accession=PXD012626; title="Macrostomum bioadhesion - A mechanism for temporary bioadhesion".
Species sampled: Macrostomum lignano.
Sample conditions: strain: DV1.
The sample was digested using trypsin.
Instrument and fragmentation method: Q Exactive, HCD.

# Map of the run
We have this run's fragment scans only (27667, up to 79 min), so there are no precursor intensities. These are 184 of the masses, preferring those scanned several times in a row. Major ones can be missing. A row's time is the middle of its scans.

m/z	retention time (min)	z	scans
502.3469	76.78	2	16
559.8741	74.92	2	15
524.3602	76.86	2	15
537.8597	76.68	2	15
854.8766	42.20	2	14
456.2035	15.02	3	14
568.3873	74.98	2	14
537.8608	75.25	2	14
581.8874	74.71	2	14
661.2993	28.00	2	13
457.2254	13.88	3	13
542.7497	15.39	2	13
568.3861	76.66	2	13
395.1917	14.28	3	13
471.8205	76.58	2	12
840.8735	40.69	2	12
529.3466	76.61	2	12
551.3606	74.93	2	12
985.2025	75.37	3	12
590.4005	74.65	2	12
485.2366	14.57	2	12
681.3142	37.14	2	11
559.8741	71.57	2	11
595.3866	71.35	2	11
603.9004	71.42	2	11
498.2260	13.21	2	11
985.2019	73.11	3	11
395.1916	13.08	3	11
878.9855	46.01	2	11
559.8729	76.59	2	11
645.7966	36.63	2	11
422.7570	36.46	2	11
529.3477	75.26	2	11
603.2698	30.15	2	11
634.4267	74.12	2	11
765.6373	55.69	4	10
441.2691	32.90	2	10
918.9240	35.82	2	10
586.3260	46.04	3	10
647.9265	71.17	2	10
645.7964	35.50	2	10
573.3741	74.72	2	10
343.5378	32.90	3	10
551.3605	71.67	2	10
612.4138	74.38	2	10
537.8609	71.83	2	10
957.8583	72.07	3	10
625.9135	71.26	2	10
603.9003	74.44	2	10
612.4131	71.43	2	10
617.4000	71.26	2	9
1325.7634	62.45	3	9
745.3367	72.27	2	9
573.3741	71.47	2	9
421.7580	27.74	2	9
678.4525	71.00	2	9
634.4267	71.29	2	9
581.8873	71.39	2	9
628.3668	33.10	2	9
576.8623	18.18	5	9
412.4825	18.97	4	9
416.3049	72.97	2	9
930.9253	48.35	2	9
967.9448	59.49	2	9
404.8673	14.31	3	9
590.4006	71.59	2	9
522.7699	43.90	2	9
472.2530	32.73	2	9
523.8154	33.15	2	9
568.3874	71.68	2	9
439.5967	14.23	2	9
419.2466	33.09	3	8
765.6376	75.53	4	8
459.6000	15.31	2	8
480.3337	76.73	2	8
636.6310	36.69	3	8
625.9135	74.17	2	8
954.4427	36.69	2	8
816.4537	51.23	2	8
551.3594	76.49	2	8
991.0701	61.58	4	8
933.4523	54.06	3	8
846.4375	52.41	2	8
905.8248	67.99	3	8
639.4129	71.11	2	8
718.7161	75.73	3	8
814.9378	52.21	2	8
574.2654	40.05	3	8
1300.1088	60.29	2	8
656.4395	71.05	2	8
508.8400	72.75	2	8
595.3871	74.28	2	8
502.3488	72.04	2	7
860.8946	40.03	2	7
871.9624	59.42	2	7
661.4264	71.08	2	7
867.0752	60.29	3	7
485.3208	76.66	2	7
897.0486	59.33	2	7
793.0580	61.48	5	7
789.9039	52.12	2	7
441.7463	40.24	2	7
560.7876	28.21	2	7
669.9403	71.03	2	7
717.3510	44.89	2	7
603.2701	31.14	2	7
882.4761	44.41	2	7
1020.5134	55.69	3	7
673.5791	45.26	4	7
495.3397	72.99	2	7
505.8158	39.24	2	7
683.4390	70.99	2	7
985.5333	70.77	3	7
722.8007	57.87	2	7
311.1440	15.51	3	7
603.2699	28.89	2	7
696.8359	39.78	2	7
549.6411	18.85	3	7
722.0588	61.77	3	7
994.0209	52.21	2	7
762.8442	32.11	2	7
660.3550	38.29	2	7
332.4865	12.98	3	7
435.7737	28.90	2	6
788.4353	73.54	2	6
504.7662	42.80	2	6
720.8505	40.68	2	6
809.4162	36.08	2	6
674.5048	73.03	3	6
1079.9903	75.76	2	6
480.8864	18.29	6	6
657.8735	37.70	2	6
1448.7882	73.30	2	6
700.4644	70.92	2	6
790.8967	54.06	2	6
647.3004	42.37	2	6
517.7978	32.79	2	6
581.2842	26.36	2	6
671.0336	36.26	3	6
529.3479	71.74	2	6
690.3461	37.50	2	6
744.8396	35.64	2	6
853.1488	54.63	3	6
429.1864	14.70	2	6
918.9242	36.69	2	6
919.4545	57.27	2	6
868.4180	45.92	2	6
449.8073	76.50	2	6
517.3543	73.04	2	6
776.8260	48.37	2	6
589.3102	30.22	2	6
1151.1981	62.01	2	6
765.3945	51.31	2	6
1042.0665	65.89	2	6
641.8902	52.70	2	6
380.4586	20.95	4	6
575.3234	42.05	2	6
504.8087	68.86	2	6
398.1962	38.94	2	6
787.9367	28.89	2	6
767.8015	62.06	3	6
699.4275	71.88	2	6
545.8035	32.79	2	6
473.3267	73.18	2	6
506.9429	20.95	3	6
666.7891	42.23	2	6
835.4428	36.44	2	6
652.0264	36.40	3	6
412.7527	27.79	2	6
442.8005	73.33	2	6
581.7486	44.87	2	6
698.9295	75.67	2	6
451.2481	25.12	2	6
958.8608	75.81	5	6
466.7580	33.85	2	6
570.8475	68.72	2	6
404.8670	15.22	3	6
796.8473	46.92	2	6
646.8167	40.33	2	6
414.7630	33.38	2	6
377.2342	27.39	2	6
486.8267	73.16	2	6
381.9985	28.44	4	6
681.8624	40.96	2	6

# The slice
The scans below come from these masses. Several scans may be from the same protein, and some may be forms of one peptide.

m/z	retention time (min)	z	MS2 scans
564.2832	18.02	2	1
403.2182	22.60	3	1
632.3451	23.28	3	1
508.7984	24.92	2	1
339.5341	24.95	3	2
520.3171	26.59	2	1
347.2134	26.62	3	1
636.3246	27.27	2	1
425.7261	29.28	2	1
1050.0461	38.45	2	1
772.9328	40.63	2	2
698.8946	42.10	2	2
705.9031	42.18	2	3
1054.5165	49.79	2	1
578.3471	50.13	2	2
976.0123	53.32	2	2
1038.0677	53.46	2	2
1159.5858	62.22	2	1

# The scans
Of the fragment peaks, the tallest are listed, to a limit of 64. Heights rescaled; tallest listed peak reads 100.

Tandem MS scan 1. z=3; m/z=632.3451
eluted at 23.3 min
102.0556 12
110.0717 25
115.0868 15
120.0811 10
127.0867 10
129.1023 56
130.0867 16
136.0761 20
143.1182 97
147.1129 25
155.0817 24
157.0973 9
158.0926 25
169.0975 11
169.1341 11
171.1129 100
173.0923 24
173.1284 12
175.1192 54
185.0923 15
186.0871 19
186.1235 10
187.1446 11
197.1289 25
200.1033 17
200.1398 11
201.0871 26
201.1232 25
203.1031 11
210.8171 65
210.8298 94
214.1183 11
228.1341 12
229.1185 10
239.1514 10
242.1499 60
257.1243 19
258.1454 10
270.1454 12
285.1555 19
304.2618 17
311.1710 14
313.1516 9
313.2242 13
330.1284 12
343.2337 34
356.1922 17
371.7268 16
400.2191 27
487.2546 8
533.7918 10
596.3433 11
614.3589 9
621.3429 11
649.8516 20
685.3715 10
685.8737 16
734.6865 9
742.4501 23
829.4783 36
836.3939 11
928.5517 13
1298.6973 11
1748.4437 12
Matched peaks: {"y1": 147.11, "y3": 343.23, "y7": 742.45, "y7 2+": 371.73, "y8": 829.48, "y9": 928.55, "y12 2+": 621.34, "y13": 1298.70, "y13 2+": 649.85, "y14 2+": 685.37, "b2": 171.11, "b3": 242.15, "y1-H2O": 129.10, "y1-NH3": 130.09, "a2": 143.12, "int AAG": 200.10, "int NAA": 257.12, "int AVN": 285.16, "int AGPS": 313.15, "int AAVN": 356.19, "int PSSK": 400.22, "int PSSKPV": 596.34, "imm(E)": 102.06}
What it could be: {"VAAVNAAGPSEVSPSSKPVK": "confident"}
Protein: non-specific serine/threonine protein kinase (BOX15_Mlig034205g3, A0A267EX76)

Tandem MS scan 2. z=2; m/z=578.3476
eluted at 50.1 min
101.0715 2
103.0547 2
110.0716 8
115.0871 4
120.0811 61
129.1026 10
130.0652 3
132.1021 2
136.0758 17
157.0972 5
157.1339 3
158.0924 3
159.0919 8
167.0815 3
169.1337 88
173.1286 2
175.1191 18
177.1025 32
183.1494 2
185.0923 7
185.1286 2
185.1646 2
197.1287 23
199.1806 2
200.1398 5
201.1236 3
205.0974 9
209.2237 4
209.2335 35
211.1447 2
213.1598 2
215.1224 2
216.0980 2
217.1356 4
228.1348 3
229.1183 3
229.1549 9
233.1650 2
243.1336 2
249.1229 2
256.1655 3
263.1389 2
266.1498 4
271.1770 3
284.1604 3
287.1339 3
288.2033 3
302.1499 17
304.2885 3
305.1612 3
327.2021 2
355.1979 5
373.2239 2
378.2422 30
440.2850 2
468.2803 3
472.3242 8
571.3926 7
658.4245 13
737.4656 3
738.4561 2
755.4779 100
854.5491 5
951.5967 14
Matched peaks: {"y1": 175.12, "y2": 288.20, "y4": 472.32, "y5": 571.39, "y6": 658.42, "y7": 755.48, "y7 2+": 378.24, "y8": 854.55, "y9": 951.60, "b2": 205.10, "b3": 302.15, "y1-NH3": 158.09, "y2-NH3": 271.18, "y7-H2O": 737.47, "y7-NH3": 738.46, "a2": 177.10, "int PS-CO": 157.10, "int AL-CO": 157.13, "int PS-H2O": 167.08, "int PV-CO": 169.13, "int PS": 185.09, "int AL": 185.13, "int PV": 197.13, "int VPS-H2O": 266.15, "int VPS": 284.16, "int PSVA": 355.20, "int PSVAL": 468.28, "imm(F)": 120.08}
What it could be: {"GFPVPSVALLR": "confident"}
Protein: non-specific serine/threonine protein kinase (BOX15_Mlig034205g3, A0A267EX76)

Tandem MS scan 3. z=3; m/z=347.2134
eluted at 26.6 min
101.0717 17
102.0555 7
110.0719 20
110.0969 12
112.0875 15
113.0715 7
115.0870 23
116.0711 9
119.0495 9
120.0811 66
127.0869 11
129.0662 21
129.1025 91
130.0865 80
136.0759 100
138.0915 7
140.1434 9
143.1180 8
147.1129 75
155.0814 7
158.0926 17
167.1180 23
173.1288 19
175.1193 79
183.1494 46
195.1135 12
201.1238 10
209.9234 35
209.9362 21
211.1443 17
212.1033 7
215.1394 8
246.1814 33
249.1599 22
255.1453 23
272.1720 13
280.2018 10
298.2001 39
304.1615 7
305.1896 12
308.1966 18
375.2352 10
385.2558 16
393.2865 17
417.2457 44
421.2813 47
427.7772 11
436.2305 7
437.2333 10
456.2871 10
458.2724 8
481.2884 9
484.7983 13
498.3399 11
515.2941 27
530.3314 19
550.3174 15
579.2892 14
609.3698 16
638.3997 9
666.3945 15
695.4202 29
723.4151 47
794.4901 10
Matched peaks: {"y1": 147.11, "y2": 246.18, "y7 2+": 427.78, "y8 2+": 456.29, "y9 2+": 484.80, "b2": 129.07, "y1-H2O": 129.10, "y1-NH3": 130.09, "a2": 101.07, "a3": 158.09, "imm(E)": 102.06, "imm(R-NH3)": 112.09}
What it could be: {"AGGPIRLEVK": "confident"}
Protein: non-specific serine/threonine protein kinase (BOX15_Mlig034205g3, A0A267EX76)

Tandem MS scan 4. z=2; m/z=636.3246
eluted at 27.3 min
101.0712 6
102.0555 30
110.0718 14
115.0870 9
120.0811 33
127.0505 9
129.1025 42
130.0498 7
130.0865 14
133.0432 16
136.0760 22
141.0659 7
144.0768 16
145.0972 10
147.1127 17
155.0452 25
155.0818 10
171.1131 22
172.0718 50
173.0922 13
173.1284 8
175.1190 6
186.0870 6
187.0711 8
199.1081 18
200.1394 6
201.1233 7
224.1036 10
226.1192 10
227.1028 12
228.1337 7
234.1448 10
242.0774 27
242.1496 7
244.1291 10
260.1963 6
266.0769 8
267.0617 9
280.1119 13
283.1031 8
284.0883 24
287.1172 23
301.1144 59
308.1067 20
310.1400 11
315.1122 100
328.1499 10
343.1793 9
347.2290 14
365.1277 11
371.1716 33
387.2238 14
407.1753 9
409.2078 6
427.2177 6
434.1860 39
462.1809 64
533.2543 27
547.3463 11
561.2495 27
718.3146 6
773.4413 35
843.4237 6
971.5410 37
Matched peaks: {"y1": 147.11, "y2": 260.20, "y3": 347.23, "y5": 547.35, "y7": 773.44, "y7 2+": 387.22, "y9": 971.54, "b2": 172.07, "b3": 301.11, "y1-H2O": 129.10, "y1-NH3": 130.09, "b2-NH3": 155.05, "b3-H2O": 283.10, "b3-NH3": 284.09, "a2": 144.08, "int EPT-H2O": 310.14, "int EPT": 328.15, "int PETV": 427.22, "imm(E)": 102.06}
What it could be: {"NGEPTPETVSLK": "confident"}
Protein: non-specific serine/threonine protein kinase (BOX15_Mlig034205g3, A0A267EX76)

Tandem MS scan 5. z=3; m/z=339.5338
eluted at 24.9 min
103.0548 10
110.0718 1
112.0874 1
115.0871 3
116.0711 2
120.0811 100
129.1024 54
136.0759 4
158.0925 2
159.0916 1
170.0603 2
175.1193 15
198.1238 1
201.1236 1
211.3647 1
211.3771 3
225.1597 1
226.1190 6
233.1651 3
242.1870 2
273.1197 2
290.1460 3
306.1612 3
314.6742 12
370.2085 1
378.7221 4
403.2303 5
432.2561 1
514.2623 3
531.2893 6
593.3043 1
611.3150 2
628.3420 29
Matched peaks: {"y1": 175.12, "y2": 290.15, "y3": 403.23, "y4": 531.29, "y5": 628.34, "y5 2+": 314.67, "y6 2+": 378.72, "y1-NH3": 158.09, "y2-NH3": 273.12, "y4-NH3": 514.26, "y5-NH3": 611.32, "y5-NH3 2+": 306.16, "y6-NH3 2+": 370.21, "a2": 233.17, "int PQ-CO": 198.12, "int PQ": 226.12, "int LK": 242.19, "imm(R-NH3)": 112.09, "imm(F)": 120.08}
What it could be: {"FLKPQIDR": "confident"}
Protein: non-specific serine/threonine protein kinase (BOX15_Mlig034205g3, A0A267EX76)

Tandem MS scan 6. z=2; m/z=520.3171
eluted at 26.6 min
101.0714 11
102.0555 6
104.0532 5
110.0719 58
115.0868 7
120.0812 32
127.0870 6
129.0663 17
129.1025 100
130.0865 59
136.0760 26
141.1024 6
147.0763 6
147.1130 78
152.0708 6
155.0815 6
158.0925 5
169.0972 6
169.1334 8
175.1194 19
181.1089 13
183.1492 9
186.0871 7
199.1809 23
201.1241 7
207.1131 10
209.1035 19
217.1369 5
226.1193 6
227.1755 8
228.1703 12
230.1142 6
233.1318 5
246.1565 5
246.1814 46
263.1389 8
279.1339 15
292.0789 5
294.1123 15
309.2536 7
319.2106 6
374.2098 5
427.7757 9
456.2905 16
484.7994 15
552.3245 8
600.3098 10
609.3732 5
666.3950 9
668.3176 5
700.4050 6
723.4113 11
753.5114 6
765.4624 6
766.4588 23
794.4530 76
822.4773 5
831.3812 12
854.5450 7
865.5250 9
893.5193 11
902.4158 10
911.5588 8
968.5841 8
Same neutral mass as scan 3, in a different charge state and at about the same time. The peaks in common include that scan's b2, y1, y2, y7 2+, y8 2+ and y9 2+.
Matched peaks: {"y1": 147.11, "y2": 246.18, "y7": 854.55, "y7 2+": 427.78, "y8": 911.56, "y8 2+": 456.29, "y9": 968.58, "y9 2+": 484.80, "b2": 129.07, "b3": 186.09, "b6": 552.32, "b8": 794.45, "b9": 893.52, "y1-H2O": 129.10, "y1-NH3": 130.09, "y2-H2O": 228.17, "a2": 101.07, "a3": 158.09, "a8": 766.46, "a9": 865.53, "int PIRLE": 609.37, "imm(E)": 102.06}
What it could be: {"AGGPIRLEVK": "confident"}
Protein: non-specific serine/threonine protein kinase (BOX15_Mlig034205g3, A0A267EX76)

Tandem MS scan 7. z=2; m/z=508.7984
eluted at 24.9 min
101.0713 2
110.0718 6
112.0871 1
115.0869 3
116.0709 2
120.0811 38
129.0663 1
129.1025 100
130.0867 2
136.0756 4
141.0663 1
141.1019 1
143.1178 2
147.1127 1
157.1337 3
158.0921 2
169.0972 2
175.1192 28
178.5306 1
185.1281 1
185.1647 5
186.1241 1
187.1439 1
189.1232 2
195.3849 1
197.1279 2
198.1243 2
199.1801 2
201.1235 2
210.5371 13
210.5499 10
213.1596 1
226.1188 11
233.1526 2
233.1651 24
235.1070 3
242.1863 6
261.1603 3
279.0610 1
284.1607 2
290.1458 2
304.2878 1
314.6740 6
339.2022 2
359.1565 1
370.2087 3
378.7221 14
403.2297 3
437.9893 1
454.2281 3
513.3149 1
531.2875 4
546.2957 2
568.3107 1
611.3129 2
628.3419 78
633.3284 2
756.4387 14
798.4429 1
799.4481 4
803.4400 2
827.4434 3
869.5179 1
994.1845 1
The same neutral mass as scan 5, in a different charge state and at about the same time. Recurring here: that scan's y1, y2, y3, y4, y5, y5 2+ and y6 2+.
Matched peaks: {"y1": 175.12, "y2": 290.15, "y3": 403.23, "y4": 531.29, "y5": 628.34, "y5 2+": 314.67, "y6": 756.44, "y6 2+": 378.72, "y7": 869.52, "b2": 261.16, "y1-NH3": 158.09, "y5-NH3": 611.31, "y6-NH3 2+": 370.21, "a2": 233.17, "int PQ-CO": 198.12, "int PQ": 226.12, "int LK": 242.19, "int PQI": 339.20, "int PQID": 454.23, "imm(Q)": 101.07, "imm(R-NH3)": 112.09, "imm(F)": 120.08}
What it could be: {"FLKPQIDR": "confident"}
Protein: non-specific serine/threonine protein kinase (BOX15_Mlig034205g3, A0A267EX76)

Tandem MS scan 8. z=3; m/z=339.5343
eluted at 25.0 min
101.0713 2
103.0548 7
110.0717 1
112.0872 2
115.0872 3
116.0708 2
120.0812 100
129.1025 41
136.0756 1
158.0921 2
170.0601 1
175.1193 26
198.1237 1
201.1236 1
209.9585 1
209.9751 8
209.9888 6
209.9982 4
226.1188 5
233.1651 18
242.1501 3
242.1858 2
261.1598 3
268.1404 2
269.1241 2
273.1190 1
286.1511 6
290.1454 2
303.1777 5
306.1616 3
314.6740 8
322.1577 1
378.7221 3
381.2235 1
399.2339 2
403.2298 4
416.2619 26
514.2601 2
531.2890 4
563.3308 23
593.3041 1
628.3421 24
Same neutral mass as scan 7, at another charge and at about the same time. The peaks in common include that scan's b2, y1, y2, y3, y4, y5, y5 2+ and y6 2+.
Matched peaks: {"y1": 175.12, "y2": 290.15, "y3": 403.23, "y4": 531.29, "y5": 628.34, "y5 2+": 314.67, "y6 2+": 378.72, "b2": 261.16, "y1-NH3": 158.09, "y2-NH3": 273.12, "y4-NH3": 514.26, "y5-NH3 2+": 306.16, "a2": 233.17, "int PQ-CO": 198.12, "int PQ": 226.12, "int QI": 242.15, "int LK": 242.19, "imm(Q)": 101.07, "imm(R-NH3)": 112.09, "imm(F)": 120.08}
What it could be: {"FLKPQIDR": "confident"}
Protein: non-specific serine/threonine protein kinase (BOX15_Mlig034205g3, A0A267EX76)

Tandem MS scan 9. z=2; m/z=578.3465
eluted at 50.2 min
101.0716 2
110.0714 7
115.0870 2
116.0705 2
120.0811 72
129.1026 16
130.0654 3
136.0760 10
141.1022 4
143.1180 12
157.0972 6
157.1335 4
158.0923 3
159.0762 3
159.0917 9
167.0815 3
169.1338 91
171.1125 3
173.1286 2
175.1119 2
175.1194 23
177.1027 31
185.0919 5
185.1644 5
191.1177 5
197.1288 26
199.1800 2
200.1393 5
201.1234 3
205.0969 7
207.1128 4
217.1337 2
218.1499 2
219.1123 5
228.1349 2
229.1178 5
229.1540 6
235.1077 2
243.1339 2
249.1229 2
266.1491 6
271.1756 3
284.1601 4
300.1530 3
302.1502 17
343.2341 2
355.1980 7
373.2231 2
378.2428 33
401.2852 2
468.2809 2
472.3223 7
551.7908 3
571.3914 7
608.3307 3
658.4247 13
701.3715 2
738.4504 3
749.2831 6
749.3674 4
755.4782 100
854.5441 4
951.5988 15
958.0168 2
Same precursor as scan 2 and at about the same time. Shared peaks include scan 2's y1, y4, y5, y6, y7, y7 2+, y8 and y9.
Matched peaks: {"y1": 175.12, "y3": 401.29, "y4": 472.32, "y5": 571.39, "y6": 658.42, "y7": 755.48, "y7 2+": 378.24, "y8": 854.54, "y9": 951.60, "b2": 205.10, "b3": 302.15, "y1-NH3": 158.09, "y2-NH3": 271.18, "y7-NH3": 738.45, "a2": 177.10, "int VA-CO": 143.12, "int PS-CO": 157.10, "int PS-H2O": 167.08, "int PV-CO": 169.13, "int VA": 171.11, "int PS": 185.09, "int PV": 197.13, "int VPS-H2O": 266.15, "int VPS": 284.16, "int PSVA": 355.20, "int PSVAL": 468.28, "imm(F)": 120.08}
What it could be: {"GFPVPSVALLR": "confident"}
Protein: non-specific serine/threonine protein kinase (BOX15_Mlig034205g3, A0A267EX76)

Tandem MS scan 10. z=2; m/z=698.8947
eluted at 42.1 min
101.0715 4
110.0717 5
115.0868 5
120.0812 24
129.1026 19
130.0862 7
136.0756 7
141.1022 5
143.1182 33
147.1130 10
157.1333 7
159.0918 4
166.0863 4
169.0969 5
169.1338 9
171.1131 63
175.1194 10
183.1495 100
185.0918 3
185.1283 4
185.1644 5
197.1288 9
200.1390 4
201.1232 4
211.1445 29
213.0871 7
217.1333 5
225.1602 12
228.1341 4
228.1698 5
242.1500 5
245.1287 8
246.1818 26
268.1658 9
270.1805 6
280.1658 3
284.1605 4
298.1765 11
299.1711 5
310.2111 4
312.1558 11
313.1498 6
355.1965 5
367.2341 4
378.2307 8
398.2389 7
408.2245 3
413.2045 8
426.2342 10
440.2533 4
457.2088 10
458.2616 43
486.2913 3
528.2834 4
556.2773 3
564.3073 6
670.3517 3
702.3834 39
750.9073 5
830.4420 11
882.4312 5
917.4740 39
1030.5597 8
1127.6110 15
Matched peaks: {"y1": 147.11, "y2": 246.18, "y4": 458.26, "y6": 702.38, "y8": 830.44, "y9": 917.47, "y10": 1030.56, "y11": 1127.61, "y11 2+": 564.31, "b2": 171.11, "b3": 270.18, "b4": 367.23, "y1-H2O": 129.10, "y1-NH3": 130.09, "y2-H2O": 228.17, "y4-H2O": 440.25, "a2": 143.12, "int AP-CO": 141.10, "int AP": 169.10, "int VP-CO": 169.13, "int PI-CO": 183.15, "int PD-CO": 185.09, "int VP": 197.13, "int IS": 201.12, "int PI": 211.14, "int PD": 213.09, "int PF-CO": 217.13, "int PF": 245.13, "int AVP": 268.17, "int PIS-H2O": 280.17, "int PIS": 298.18, "int VPI": 310.21, "int PDV": 312.16, "int SGAP": 313.15, "int PISG": 355.20, "int PISGA": 426.23, "int PFPD": 457.21, "int PFPDV": 556.28, "imm(F)": 120.08}
What it could be: {"VAVPISGAPFPDVK": "confident"}
Protein: non-specific serine/threonine protein kinase (BOX15_Mlig034205g3, A0A267EX76)

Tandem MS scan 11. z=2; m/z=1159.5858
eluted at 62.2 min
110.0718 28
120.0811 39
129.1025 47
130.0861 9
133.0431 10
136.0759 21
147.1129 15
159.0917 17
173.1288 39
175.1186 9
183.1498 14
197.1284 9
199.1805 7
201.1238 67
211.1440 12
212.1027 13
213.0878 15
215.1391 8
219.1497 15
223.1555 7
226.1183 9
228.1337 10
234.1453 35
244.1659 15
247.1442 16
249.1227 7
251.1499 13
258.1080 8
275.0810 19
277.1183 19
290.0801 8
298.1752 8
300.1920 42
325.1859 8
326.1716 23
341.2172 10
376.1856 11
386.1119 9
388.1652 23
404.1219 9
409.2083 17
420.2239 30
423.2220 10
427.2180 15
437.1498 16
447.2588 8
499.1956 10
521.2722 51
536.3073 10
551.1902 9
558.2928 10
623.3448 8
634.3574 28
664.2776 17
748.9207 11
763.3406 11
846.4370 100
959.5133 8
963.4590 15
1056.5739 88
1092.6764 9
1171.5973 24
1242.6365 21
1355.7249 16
Matched peaks: {"y1": 147.11, "y2": 234.15, "y3": 420.22, "y4": 521.27, "y5": 634.36, "y7": 846.44, "y8": 959.51, "y9": 1056.57, "y10": 1171.60, "y11": 1242.64, "y12": 1355.72, "b2": 201.12, "b3": 300.19, "b4": 447.26, "b8": 963.46, "y1-H2O": 129.10, "y1-NH3": 130.09, "b5-H2O": 558.29, "a2": 173.13, "int PL-CO": 183.15, "int IT-H2O": 197.13, "int PL": 211.14, "int DP": 213.09, "int IT": 215.14, "int VF-CO": 219.15, "int NL": 228.13, "int VF": 247.14, "int FE-CO": 249.12, "int C[Carbamidomethyl]N": 275.08, "int FE": 277.12, "int EC[Carbamidomethyl]": 290.08, "int DPL": 326.17, "int NLL": 341.22, "int VFE": 376.19, "int EC[Carbamidomethyl]N-H2O": 386.11, "int C[Carbamidomethyl]NL": 388.17, "int EC[Carbamidomethyl]N": 404.12, "int DPLP": 423.22, "int PDIT": 427.22, "int FEC[Carbamidomethyl]": 437.15, "int PLPDI": 536.31, "int FEC[Carbamidomethyl]N": 551.19, "imm(F)": 120.08, "imm(C(cam))": 133.04, "imm(W)": 159.09}
What it could be: {"SIVFEC[Carbamidomethyl]NLLADPLPDITWSK": "confident"}
Protein: non-specific serine/threonine protein kinase (BOX15_Mlig034205g3, A0A267EX76)

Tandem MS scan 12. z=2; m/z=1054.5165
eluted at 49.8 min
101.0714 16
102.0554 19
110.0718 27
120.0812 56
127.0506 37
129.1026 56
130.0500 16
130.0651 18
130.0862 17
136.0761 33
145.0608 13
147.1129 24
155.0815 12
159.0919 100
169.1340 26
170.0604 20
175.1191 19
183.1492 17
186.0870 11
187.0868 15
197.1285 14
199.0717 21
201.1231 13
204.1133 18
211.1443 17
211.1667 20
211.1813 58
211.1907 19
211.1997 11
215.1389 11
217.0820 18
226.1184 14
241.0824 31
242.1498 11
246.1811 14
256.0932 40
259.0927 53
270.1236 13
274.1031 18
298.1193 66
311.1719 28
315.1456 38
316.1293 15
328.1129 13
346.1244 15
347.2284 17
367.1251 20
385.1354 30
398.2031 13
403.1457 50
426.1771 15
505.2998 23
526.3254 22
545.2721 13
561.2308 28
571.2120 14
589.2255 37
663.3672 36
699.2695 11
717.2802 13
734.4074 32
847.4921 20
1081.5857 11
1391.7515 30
Matched peaks: {"y1": 147.11, "y2": 246.18, "y3": 347.23, "y5": 505.30, "y7": 663.37, "y8": 734.41, "y9": 847.49, "y11": 1081.59, "y14": 1391.75, "b2": 145.06, "b3": 274.10, "b4": 403.15, "b5": 589.23, "b6": 717.28, "y1-H2O": 129.10, "y1-NH3": 130.09, "b2-H2O": 127.05, "b3-H2O": 256.09, "b4-H2O": 385.14, "b5-H2O": 571.21, "b6-H2O": 699.27, "a5": 561.23, "int PV-CO": 169.13, "int PV": 197.13, "int SE-H2O": 199.07, "int TV": 201.12, "int SE": 217.08, "int QP": 226.12, "int EE-H2O": 241.08, "int LAG": 242.15, "int EE": 259.09, "int EW-H2O": 298.12, "int PVN": 311.17, "int WQ": 315.15, "int EW": 316.13, "int SEE-H2O": 328.11, "int SEE": 346.12, "int PVNS": 398.20, "int PVNSF": 545.27, "imm(Q)": 101.07, "imm(E)": 102.06, "imm(F)": 120.08, "imm(W)": 159.09}
What it could be: {"GSEEWQPVNSFLAGTSATVK": "confident"}
Protein: a variant or close relative of non-specific serine/threonine protein kinase (BOX15_Mlig034205g3, A0A267EX76)

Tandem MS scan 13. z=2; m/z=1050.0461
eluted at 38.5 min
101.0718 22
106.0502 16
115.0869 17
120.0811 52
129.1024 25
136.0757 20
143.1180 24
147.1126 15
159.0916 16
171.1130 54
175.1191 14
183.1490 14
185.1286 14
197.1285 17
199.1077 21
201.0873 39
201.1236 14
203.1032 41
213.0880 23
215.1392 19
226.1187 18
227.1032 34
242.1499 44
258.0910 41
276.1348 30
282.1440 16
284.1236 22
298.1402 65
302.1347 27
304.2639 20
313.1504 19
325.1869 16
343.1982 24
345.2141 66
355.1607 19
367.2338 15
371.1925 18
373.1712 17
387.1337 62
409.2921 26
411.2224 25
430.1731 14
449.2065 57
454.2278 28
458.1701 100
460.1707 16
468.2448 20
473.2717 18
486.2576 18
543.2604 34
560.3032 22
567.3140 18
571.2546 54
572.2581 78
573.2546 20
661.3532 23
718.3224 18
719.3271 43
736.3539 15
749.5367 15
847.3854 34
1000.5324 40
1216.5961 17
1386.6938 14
Matched peaks: {"y1": 147.11, "y3": 345.21, "y5": 473.27, "y6": 560.30, "y7": 661.35, "y10": 1000.53, "y12": 1216.60, "b2": 171.11, "b3": 242.15, "b4": 371.19, "y1-H2O": 129.10, "b5-H2O": 454.23, "b6-H2O": 567.31, "a2": 143.12, "a4": 343.20, "int GAP": 226.12, "int AET-H2O": 284.12, "int AET": 302.13, "int SGAP": 313.15, "int AAET": 373.17, "imm(Q)": 101.07}
What it could be: {"VAAETLQGISEPLETSGAPTK": "confident"}
Protein: non-specific serine/threonine protein kinase (BOX15_Mlig034205g3, A0A267EX76)

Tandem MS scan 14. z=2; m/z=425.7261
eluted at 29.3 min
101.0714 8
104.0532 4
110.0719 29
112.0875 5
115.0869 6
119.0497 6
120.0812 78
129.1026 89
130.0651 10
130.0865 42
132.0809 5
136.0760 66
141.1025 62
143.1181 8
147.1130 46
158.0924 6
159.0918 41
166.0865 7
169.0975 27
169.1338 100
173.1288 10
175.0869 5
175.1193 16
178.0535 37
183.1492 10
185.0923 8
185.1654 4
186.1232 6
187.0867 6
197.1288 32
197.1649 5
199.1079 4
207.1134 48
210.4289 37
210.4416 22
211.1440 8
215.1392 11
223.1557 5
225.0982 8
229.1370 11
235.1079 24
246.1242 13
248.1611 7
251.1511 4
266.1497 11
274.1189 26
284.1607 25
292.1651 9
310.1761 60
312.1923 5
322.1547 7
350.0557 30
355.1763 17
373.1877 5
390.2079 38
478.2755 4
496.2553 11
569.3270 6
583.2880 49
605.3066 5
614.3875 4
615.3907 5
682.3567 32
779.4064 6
Matched peaks: {"y1": 147.11, "y2": 310.18, "y3": 496.26, "y4": 583.29, "y5": 682.36, "y6": 779.41, "y6 2+": 390.21, "b2": 169.10, "y1-H2O": 129.10, "y1-NH3": 130.09, "y2-H2O": 292.17, "a2": 141.10, "int PVS-H2O": 266.15, "int PVS": 284.16, "int VSW-H2O": 355.18, "int VSW": 373.19, "imm(Y)": 136.08, "imm(W)": 159.09}
What it could be: {"APVSWYK": "confident"}
Protein: non-specific serine/threonine protein kinase (BOX15_Mlig034205g3, A0A267EX76)

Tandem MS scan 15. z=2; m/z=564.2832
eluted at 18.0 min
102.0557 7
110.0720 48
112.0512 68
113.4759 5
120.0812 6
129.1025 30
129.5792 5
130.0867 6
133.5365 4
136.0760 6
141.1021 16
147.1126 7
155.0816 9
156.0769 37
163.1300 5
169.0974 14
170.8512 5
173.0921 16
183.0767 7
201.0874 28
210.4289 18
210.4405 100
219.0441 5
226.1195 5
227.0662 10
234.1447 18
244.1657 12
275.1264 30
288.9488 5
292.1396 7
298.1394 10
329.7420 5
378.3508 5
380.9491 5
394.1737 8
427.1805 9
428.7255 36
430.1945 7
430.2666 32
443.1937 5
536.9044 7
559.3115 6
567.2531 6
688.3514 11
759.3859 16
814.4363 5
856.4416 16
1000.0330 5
Matched peaks: {"y1": 147.11, "y2": 234.14, "y4": 430.27, "y5": 559.31, "y6": 688.35, "y7": 759.39, "y8": 856.44, "y8 2+": 428.73, "b2": 201.09, "y1-H2O": 129.10, "y1-NH3": 130.09, "b2-H2O": 183.08, "a1": 102.06, "a2": 173.09, "int PAE": 298.14, "int PAEE": 427.18}
What it could be: {"EAAPAEEPVSK": "confident"}
Protein: non-specific serine/threonine protein kinase (BOX15_Mlig034205g3, A0A267EX76)

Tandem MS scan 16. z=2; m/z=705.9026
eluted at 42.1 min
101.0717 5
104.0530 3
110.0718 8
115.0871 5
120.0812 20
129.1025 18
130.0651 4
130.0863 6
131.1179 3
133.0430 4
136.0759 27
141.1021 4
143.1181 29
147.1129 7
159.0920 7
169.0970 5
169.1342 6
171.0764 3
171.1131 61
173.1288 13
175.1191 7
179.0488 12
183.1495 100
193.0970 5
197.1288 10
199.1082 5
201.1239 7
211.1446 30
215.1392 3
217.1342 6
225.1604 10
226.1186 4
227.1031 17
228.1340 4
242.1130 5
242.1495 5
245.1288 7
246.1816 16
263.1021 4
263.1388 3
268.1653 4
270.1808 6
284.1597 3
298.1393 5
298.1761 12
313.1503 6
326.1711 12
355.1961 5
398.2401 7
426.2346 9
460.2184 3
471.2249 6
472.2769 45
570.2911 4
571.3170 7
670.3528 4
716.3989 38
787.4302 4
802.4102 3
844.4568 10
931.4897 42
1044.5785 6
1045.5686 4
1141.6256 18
Matched peaks: {"y1": 147.11, "y2": 246.18, "y4": 472.28, "y6": 716.40, "y7": 787.43, "y8": 844.46, "y9": 931.49, "y10": 1044.58, "y11": 1141.63, "y11 2+": 571.32, "b2": 171.11, "b3": 270.18, "y1-H2O": 129.10, "y1-NH3": 130.09, "a2": 143.12, "int AP-CO": 141.10, "int AP": 169.10, "int VP-CO": 169.13, "int IS-CO": 173.13, "int PI-CO": 183.15, "int VP": 197.13, "int PE-CO": 199.11, "int IS": 201.12, "int PI": 211.14, "int PF-CO": 217.13, "int GAP": 226.12, "int PE": 227.10, "int PF": 245.13, "int AVP": 268.17, "int PIS": 298.18, "int SGAP": 313.15, "int PEV": 326.17, "int PISG": 355.20, "int PISGA": 426.23, "int PFPE": 471.22, "int PFPEV": 570.29, "imm(F)": 120.08}
What it could be: {"VAVPISGAPFPEVK": "confident"}
Protein: a variant or close relative of non-specific serine/threonine protein kinase (BOX15_Mlig034205g3, A0A267EX76)

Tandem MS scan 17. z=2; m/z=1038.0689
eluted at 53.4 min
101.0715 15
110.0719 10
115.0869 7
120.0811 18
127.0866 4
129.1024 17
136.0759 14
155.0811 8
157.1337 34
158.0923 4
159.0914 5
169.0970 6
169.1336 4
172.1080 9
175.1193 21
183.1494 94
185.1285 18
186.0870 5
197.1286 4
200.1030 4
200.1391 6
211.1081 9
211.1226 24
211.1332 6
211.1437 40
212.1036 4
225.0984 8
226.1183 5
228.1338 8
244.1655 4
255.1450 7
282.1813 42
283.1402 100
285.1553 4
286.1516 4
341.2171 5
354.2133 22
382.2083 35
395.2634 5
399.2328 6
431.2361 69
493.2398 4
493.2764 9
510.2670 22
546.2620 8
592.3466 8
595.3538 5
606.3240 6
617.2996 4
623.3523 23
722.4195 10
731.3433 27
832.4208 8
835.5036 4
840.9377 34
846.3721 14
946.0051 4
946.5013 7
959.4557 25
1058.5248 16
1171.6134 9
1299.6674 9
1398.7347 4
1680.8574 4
Matched peaks: {"y1": 175.12, "y4": 431.24, "y5": 546.26, "y6": 617.30, "y7": 731.34, "y8": 846.37, "y9": 959.46, "y10": 1058.52, "y11": 1171.61, "y12": 1299.67, "y13": 1398.73, "y16": 1680.86, "y16 2+": 840.94, "y18 2+": 946.01, "b2": 185.13, "b3": 282.18, "b4": 395.26, "y1-NH3": 158.09, "y2-NH3": 286.15, "y16-NH3 2+": 832.42, "a2": 157.13, "int PGQ": 283.14, "int GQV": 285.16, "int VQL": 341.22, "int PGQV": 382.21, "int PLPGQ": 493.28, "int PGQVQ": 510.27, "int PLPGQV": 592.35, "int PGQVQL": 623.35, "imm(Q)": 101.07, "y18 2+ isotope": 946.50}
What it could be: {"AIPLPGQVQLVLDNADGAQR": "confident"}
Protein: non-specific serine/threonine protein kinase (BOX15_Mlig034205g3, A0A267EX76)

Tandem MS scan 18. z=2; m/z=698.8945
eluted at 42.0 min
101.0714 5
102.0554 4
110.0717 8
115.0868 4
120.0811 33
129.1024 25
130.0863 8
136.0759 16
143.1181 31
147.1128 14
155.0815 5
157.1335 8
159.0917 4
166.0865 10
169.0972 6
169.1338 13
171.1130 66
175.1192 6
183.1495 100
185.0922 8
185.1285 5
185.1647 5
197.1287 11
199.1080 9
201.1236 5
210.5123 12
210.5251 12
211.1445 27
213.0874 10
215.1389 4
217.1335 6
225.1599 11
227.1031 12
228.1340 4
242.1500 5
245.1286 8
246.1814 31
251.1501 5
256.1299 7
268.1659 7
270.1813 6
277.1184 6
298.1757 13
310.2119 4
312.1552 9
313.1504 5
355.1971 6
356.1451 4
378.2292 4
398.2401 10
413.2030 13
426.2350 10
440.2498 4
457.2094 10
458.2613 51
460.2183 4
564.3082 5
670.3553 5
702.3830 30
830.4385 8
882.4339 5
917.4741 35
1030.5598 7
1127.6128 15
Same precursor as scan 10 and at about the same time. The peaks in common include scan 10's y2, y4, y6, y8, y9, y10, y11 and y11 2+.
Matched peaks: {"y1": 147.11, "y2": 246.18, "y4": 458.26, "y6": 702.38, "y8": 830.44, "y9": 917.47, "y10": 1030.56, "y11": 1127.61, "y11 2+": 564.31, "b2": 171.11, "b3": 270.18, "y1-H2O": 129.10, "y1-NH3": 130.09, "y4-H2O": 440.25, "a2": 143.12, "int AP": 169.10, "int VP-CO": 169.13, "int PI-CO": 183.15, "int PD-CO": 185.09, "int VP": 197.13, "int IS": 201.12, "int PI": 211.14, "int PD": 213.09, "int PF-CO": 217.13, "int PF": 245.13, "int AVP": 268.17, "int PIS": 298.18, "int VPI": 310.21, "int PDV": 312.16, "int SGAP": 313.15, "int PISG": 355.20, "int PISGA": 426.24, "int PFPD": 457.21, "imm(F)": 120.08}
What it could be: {"VAVPISGAPFPDVK": "confident"}
Protein: non-specific serine/threonine protein kinase (BOX15_Mlig034205g3, A0A267EX76)

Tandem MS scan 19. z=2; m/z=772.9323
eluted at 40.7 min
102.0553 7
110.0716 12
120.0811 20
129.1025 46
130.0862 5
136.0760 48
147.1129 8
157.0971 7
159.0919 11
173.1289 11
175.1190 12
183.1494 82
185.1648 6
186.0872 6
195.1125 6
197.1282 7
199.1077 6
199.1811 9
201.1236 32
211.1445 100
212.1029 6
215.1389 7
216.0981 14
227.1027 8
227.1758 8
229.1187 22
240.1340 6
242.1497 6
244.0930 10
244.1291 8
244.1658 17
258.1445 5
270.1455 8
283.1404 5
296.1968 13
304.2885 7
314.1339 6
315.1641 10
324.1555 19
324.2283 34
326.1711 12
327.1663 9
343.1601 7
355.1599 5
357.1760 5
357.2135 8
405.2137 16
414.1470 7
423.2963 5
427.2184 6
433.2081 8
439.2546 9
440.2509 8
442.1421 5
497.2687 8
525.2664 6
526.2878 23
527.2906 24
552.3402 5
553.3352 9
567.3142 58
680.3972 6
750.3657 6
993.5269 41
Matched peaks: {"y1": 147.11, "y2": 244.17, "y5": 567.31, "y6": 680.40, "y9": 993.53, "y9 2+": 497.27, "b2": 229.12, "b3": 326.17, "b4": 439.25, "b5": 552.34, "y1-H2O": 129.10, "y1-NH3": 130.09, "a2": 201.12, "int PSE": 314.13, "int PPE": 324.16, "int PLL": 324.23, "int LPSE": 427.22, "imm(E)": 102.06}
What it could be: {"VEPLLPSELPPEPK": "confident"}
Protein: non-specific serine/threonine protein kinase (BOX15_Mlig034205g3, A0A267EX76)

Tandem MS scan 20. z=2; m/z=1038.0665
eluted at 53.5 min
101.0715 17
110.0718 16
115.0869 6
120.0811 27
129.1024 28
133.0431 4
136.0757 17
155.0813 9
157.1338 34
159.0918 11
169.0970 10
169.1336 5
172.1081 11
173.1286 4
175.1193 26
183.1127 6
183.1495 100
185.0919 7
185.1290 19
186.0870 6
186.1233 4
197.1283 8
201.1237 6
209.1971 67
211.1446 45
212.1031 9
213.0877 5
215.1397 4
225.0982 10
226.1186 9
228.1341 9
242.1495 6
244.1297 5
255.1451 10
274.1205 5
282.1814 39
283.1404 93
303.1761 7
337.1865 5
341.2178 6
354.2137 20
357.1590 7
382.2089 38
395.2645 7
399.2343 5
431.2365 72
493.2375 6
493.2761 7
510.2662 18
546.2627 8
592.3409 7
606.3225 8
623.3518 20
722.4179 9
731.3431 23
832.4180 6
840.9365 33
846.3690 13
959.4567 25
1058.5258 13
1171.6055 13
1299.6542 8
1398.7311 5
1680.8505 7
The same precursor as scan 17 and at about the same time. Shared peaks include scan 17's y8, y9, y10, y11, y12, y13, y16 and y16 2+.
Matched peaks: {"y1": 175.12, "y2": 303.18, "y4": 431.24, "y5": 546.26, "y7": 731.34, "y8": 846.37, "y9": 959.46, "y10": 1058.53, "y11": 1171.61, "y12": 1299.65, "y13": 1398.73, "y16": 1680.85, "y16 2+": 840.94, "b2": 185.13, "b3": 282.18, "b4": 395.26, "y16-NH3 2+": 832.42, "a2": 157.13, "int PGQ": 283.14, "int VQL": 341.22, "int PGQV": 382.21, "int PLPGQ": 493.28, "int PGQVQ": 510.27, "int PLPGQV": 592.34, "int PGQVQL": 623.35, "imm(Q)": 101.07}
What it could be: {"AIPLPGQVQLVLDNADGAQR": "confident"}
Protein: non-specific serine/threonine protein kinase (BOX15_Mlig034205g3, A0A267EX76)

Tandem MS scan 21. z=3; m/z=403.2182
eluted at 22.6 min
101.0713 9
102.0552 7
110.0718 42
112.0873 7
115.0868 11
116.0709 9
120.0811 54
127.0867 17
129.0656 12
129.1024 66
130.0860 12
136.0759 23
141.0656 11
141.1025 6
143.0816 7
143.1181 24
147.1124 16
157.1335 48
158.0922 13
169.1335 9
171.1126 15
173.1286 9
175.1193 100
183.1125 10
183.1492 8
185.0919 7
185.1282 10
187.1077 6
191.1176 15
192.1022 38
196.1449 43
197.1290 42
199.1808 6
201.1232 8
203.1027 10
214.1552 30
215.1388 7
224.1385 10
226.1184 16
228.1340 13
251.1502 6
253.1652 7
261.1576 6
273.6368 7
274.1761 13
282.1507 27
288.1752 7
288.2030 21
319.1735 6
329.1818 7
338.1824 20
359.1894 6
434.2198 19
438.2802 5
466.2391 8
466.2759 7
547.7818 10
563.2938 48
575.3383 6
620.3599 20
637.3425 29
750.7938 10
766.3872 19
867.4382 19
Matched peaks: {"y1": 175.12, "y2": 338.18, "y3": 466.28, "y5": 637.34, "y5 2+": 319.17, "y6": 766.39, "y7": 867.44, "y7 2+": 434.22, "y10 2+": 547.78, "b2": 171.11, "b3": 228.13, "y1-NH3": 158.09, "y4-NH3": 563.29, "y4-NH3 2+": 282.15, "a2": 143.12, "int GGLT": 329.18, "imm(E)": 102.06, "imm(R-NH3)": 112.09, "imm(Y)": 136.08}
What it could be: {"IGGLTEGNKYR": "confident"}
Protein: non-specific serine/threonine protein kinase (BOX15_Mlig034205g3, A0A267EX76)

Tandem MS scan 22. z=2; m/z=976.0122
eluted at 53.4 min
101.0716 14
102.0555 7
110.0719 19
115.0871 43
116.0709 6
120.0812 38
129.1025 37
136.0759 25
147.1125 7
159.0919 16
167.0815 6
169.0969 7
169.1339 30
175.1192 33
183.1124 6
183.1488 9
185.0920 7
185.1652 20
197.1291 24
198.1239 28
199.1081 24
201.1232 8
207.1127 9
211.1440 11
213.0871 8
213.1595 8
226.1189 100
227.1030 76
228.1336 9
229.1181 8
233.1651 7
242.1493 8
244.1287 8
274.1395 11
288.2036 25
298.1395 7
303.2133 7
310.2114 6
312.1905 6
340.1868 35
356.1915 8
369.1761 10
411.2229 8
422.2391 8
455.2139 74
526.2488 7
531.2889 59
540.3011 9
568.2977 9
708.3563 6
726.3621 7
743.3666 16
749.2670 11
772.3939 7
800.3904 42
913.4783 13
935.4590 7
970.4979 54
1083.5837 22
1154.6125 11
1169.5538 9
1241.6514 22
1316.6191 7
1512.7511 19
Matched peaks: {"y1": 175.12, "y2": 288.20, "y5": 531.29, "y7": 743.37, "y8": 800.39, "y9": 913.48, "y10": 970.50, "y11": 1083.58, "y12": 1154.61, "y13": 1241.65, "b4": 369.18, "a2": 115.09, "int GLG": 228.13, "int ALG": 242.15, "int APE": 298.14, "int PEL": 340.19, "int APEL": 411.22, "int PELD": 455.21, "int PELDL": 568.30, "imm(E)": 102.06}
What it could be: {"AAPELDLSALGLGPDGGEIR": "confident"}
Protein: non-specific serine/threonine protein kinase (BOX15_Mlig034205g3, A0A267EX76)

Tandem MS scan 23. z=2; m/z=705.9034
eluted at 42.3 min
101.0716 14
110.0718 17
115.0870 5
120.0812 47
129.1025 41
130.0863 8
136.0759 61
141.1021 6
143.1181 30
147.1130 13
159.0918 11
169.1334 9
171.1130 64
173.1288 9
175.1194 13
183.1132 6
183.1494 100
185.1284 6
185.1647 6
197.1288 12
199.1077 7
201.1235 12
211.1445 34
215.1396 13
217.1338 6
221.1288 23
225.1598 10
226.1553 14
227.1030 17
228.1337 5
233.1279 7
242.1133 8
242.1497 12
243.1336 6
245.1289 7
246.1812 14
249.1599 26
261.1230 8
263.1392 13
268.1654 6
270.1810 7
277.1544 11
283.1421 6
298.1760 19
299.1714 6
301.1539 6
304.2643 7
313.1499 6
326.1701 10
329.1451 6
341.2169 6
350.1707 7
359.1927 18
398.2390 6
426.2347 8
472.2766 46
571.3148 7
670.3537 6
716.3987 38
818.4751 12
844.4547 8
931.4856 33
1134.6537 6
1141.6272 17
The same precursor as scan 16 and at about the same time. Recurring here: scan 16's y1, y2, y4, y6, y8, y9, y11 and y11 2+.
Matched peaks: {"y1": 147.11, "y2": 246.18, "y4": 472.28, "y6": 716.40, "y8": 844.45, "y9": 931.49, "y11": 1141.63, "y11 2+": 571.31, "b2": 171.11, "b3": 270.18, "y1-H2O": 129.10, "y1-NH3": 130.09, "a2": 143.12, "int AVP": 268.17, "int PIS": 298.18, "int SGAP": 313.15, "int PEV": 326.17, "int PISGA": 426.23, "imm(F)": 120.08}
What it could be: {"VAVPISGAPFPEVK": "confident"}
Protein: a variant or close relative of non-specific serine/threonine protein kinase (BOX15_Mlig034205g3, A0A267EX76)

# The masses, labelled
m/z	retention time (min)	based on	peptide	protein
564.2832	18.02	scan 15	EAAPAEEPVSK	non-specific serine/threonine protein kinase (A0A267EX76)
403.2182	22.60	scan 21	IGGLTEGNKYR	non-specific serine/threonine protein kinase (A0A267EX76)
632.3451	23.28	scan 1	VAAVNAAGPSEVSPSSKPVK	non-specific serine/threonine protein kinase (A0A267EX76)
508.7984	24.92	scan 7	FLKPQIDR	non-specific serine/threonine protein kinase (A0A267EX76)
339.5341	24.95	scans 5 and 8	FLKPQIDR	non-specific serine/threonine protein kinase (A0A267EX76)
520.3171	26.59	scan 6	AGGPIRLEVK	non-specific serine/threonine protein kinase (A0A267EX76)
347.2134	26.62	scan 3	AGGPIRLEVK	non-specific serine/threonine protein kinase (A0A267EX76)
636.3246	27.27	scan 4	NGEPTPETVSLK	non-specific serine/threonine protein kinase (A0A267EX76)
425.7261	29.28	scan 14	APVSWYK	non-specific serine/threonine protein kinase (A0A267EX76)
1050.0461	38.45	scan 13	VAAETLQGISEPLETSGAPTK	non-specific serine/threonine protein kinase (A0A267EX76)
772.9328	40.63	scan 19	VEPLLPSELPPEPK	non-specific serine/threonine protein kinase (A0A267EX76)
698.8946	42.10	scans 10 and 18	VAVPISGAPFPDVK	non-specific serine/threonine protein kinase (A0A267EX76)
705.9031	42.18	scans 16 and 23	VAVPISGAPFPEVK	a variant or close relative of non-specific serine/threonine protein kinase (A0A267EX76)
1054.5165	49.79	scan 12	GSEEWQPVNSFLAGTSATVK	a variant or close relative of non-specific serine/threonine protein kinase (A0A267EX76)
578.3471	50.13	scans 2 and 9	GFPVPSVALLR	non-specific serine/threonine protein kinase (A0A267EX76)
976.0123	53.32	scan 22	AAPELDLSALGLGPDGGEIR	non-specific serine/threonine protein kinase (A0A267EX76)
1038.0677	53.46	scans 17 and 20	AIPLPGQVQLVLDNADGAQR	non-specific serine/threonine protein kinase (A0A267EX76)
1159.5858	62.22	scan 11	SIVFEC[Carbamidomethyl]NLLADPLPDITWSK	non-specific serine/threonine protein kinase (A0A267EX76)

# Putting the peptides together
- Scans 1, 2, 3, 4, 5, 6, 7, 8, 9, 10, 11, 12, 13, 14, 15, 16, 17, 18, 19, 20, 21, 22 and 23: 16 peptides of non-specific serine/threonine protein kinase (BOX15_Mlig034205g3, A0A267EX76) or of its close relatives.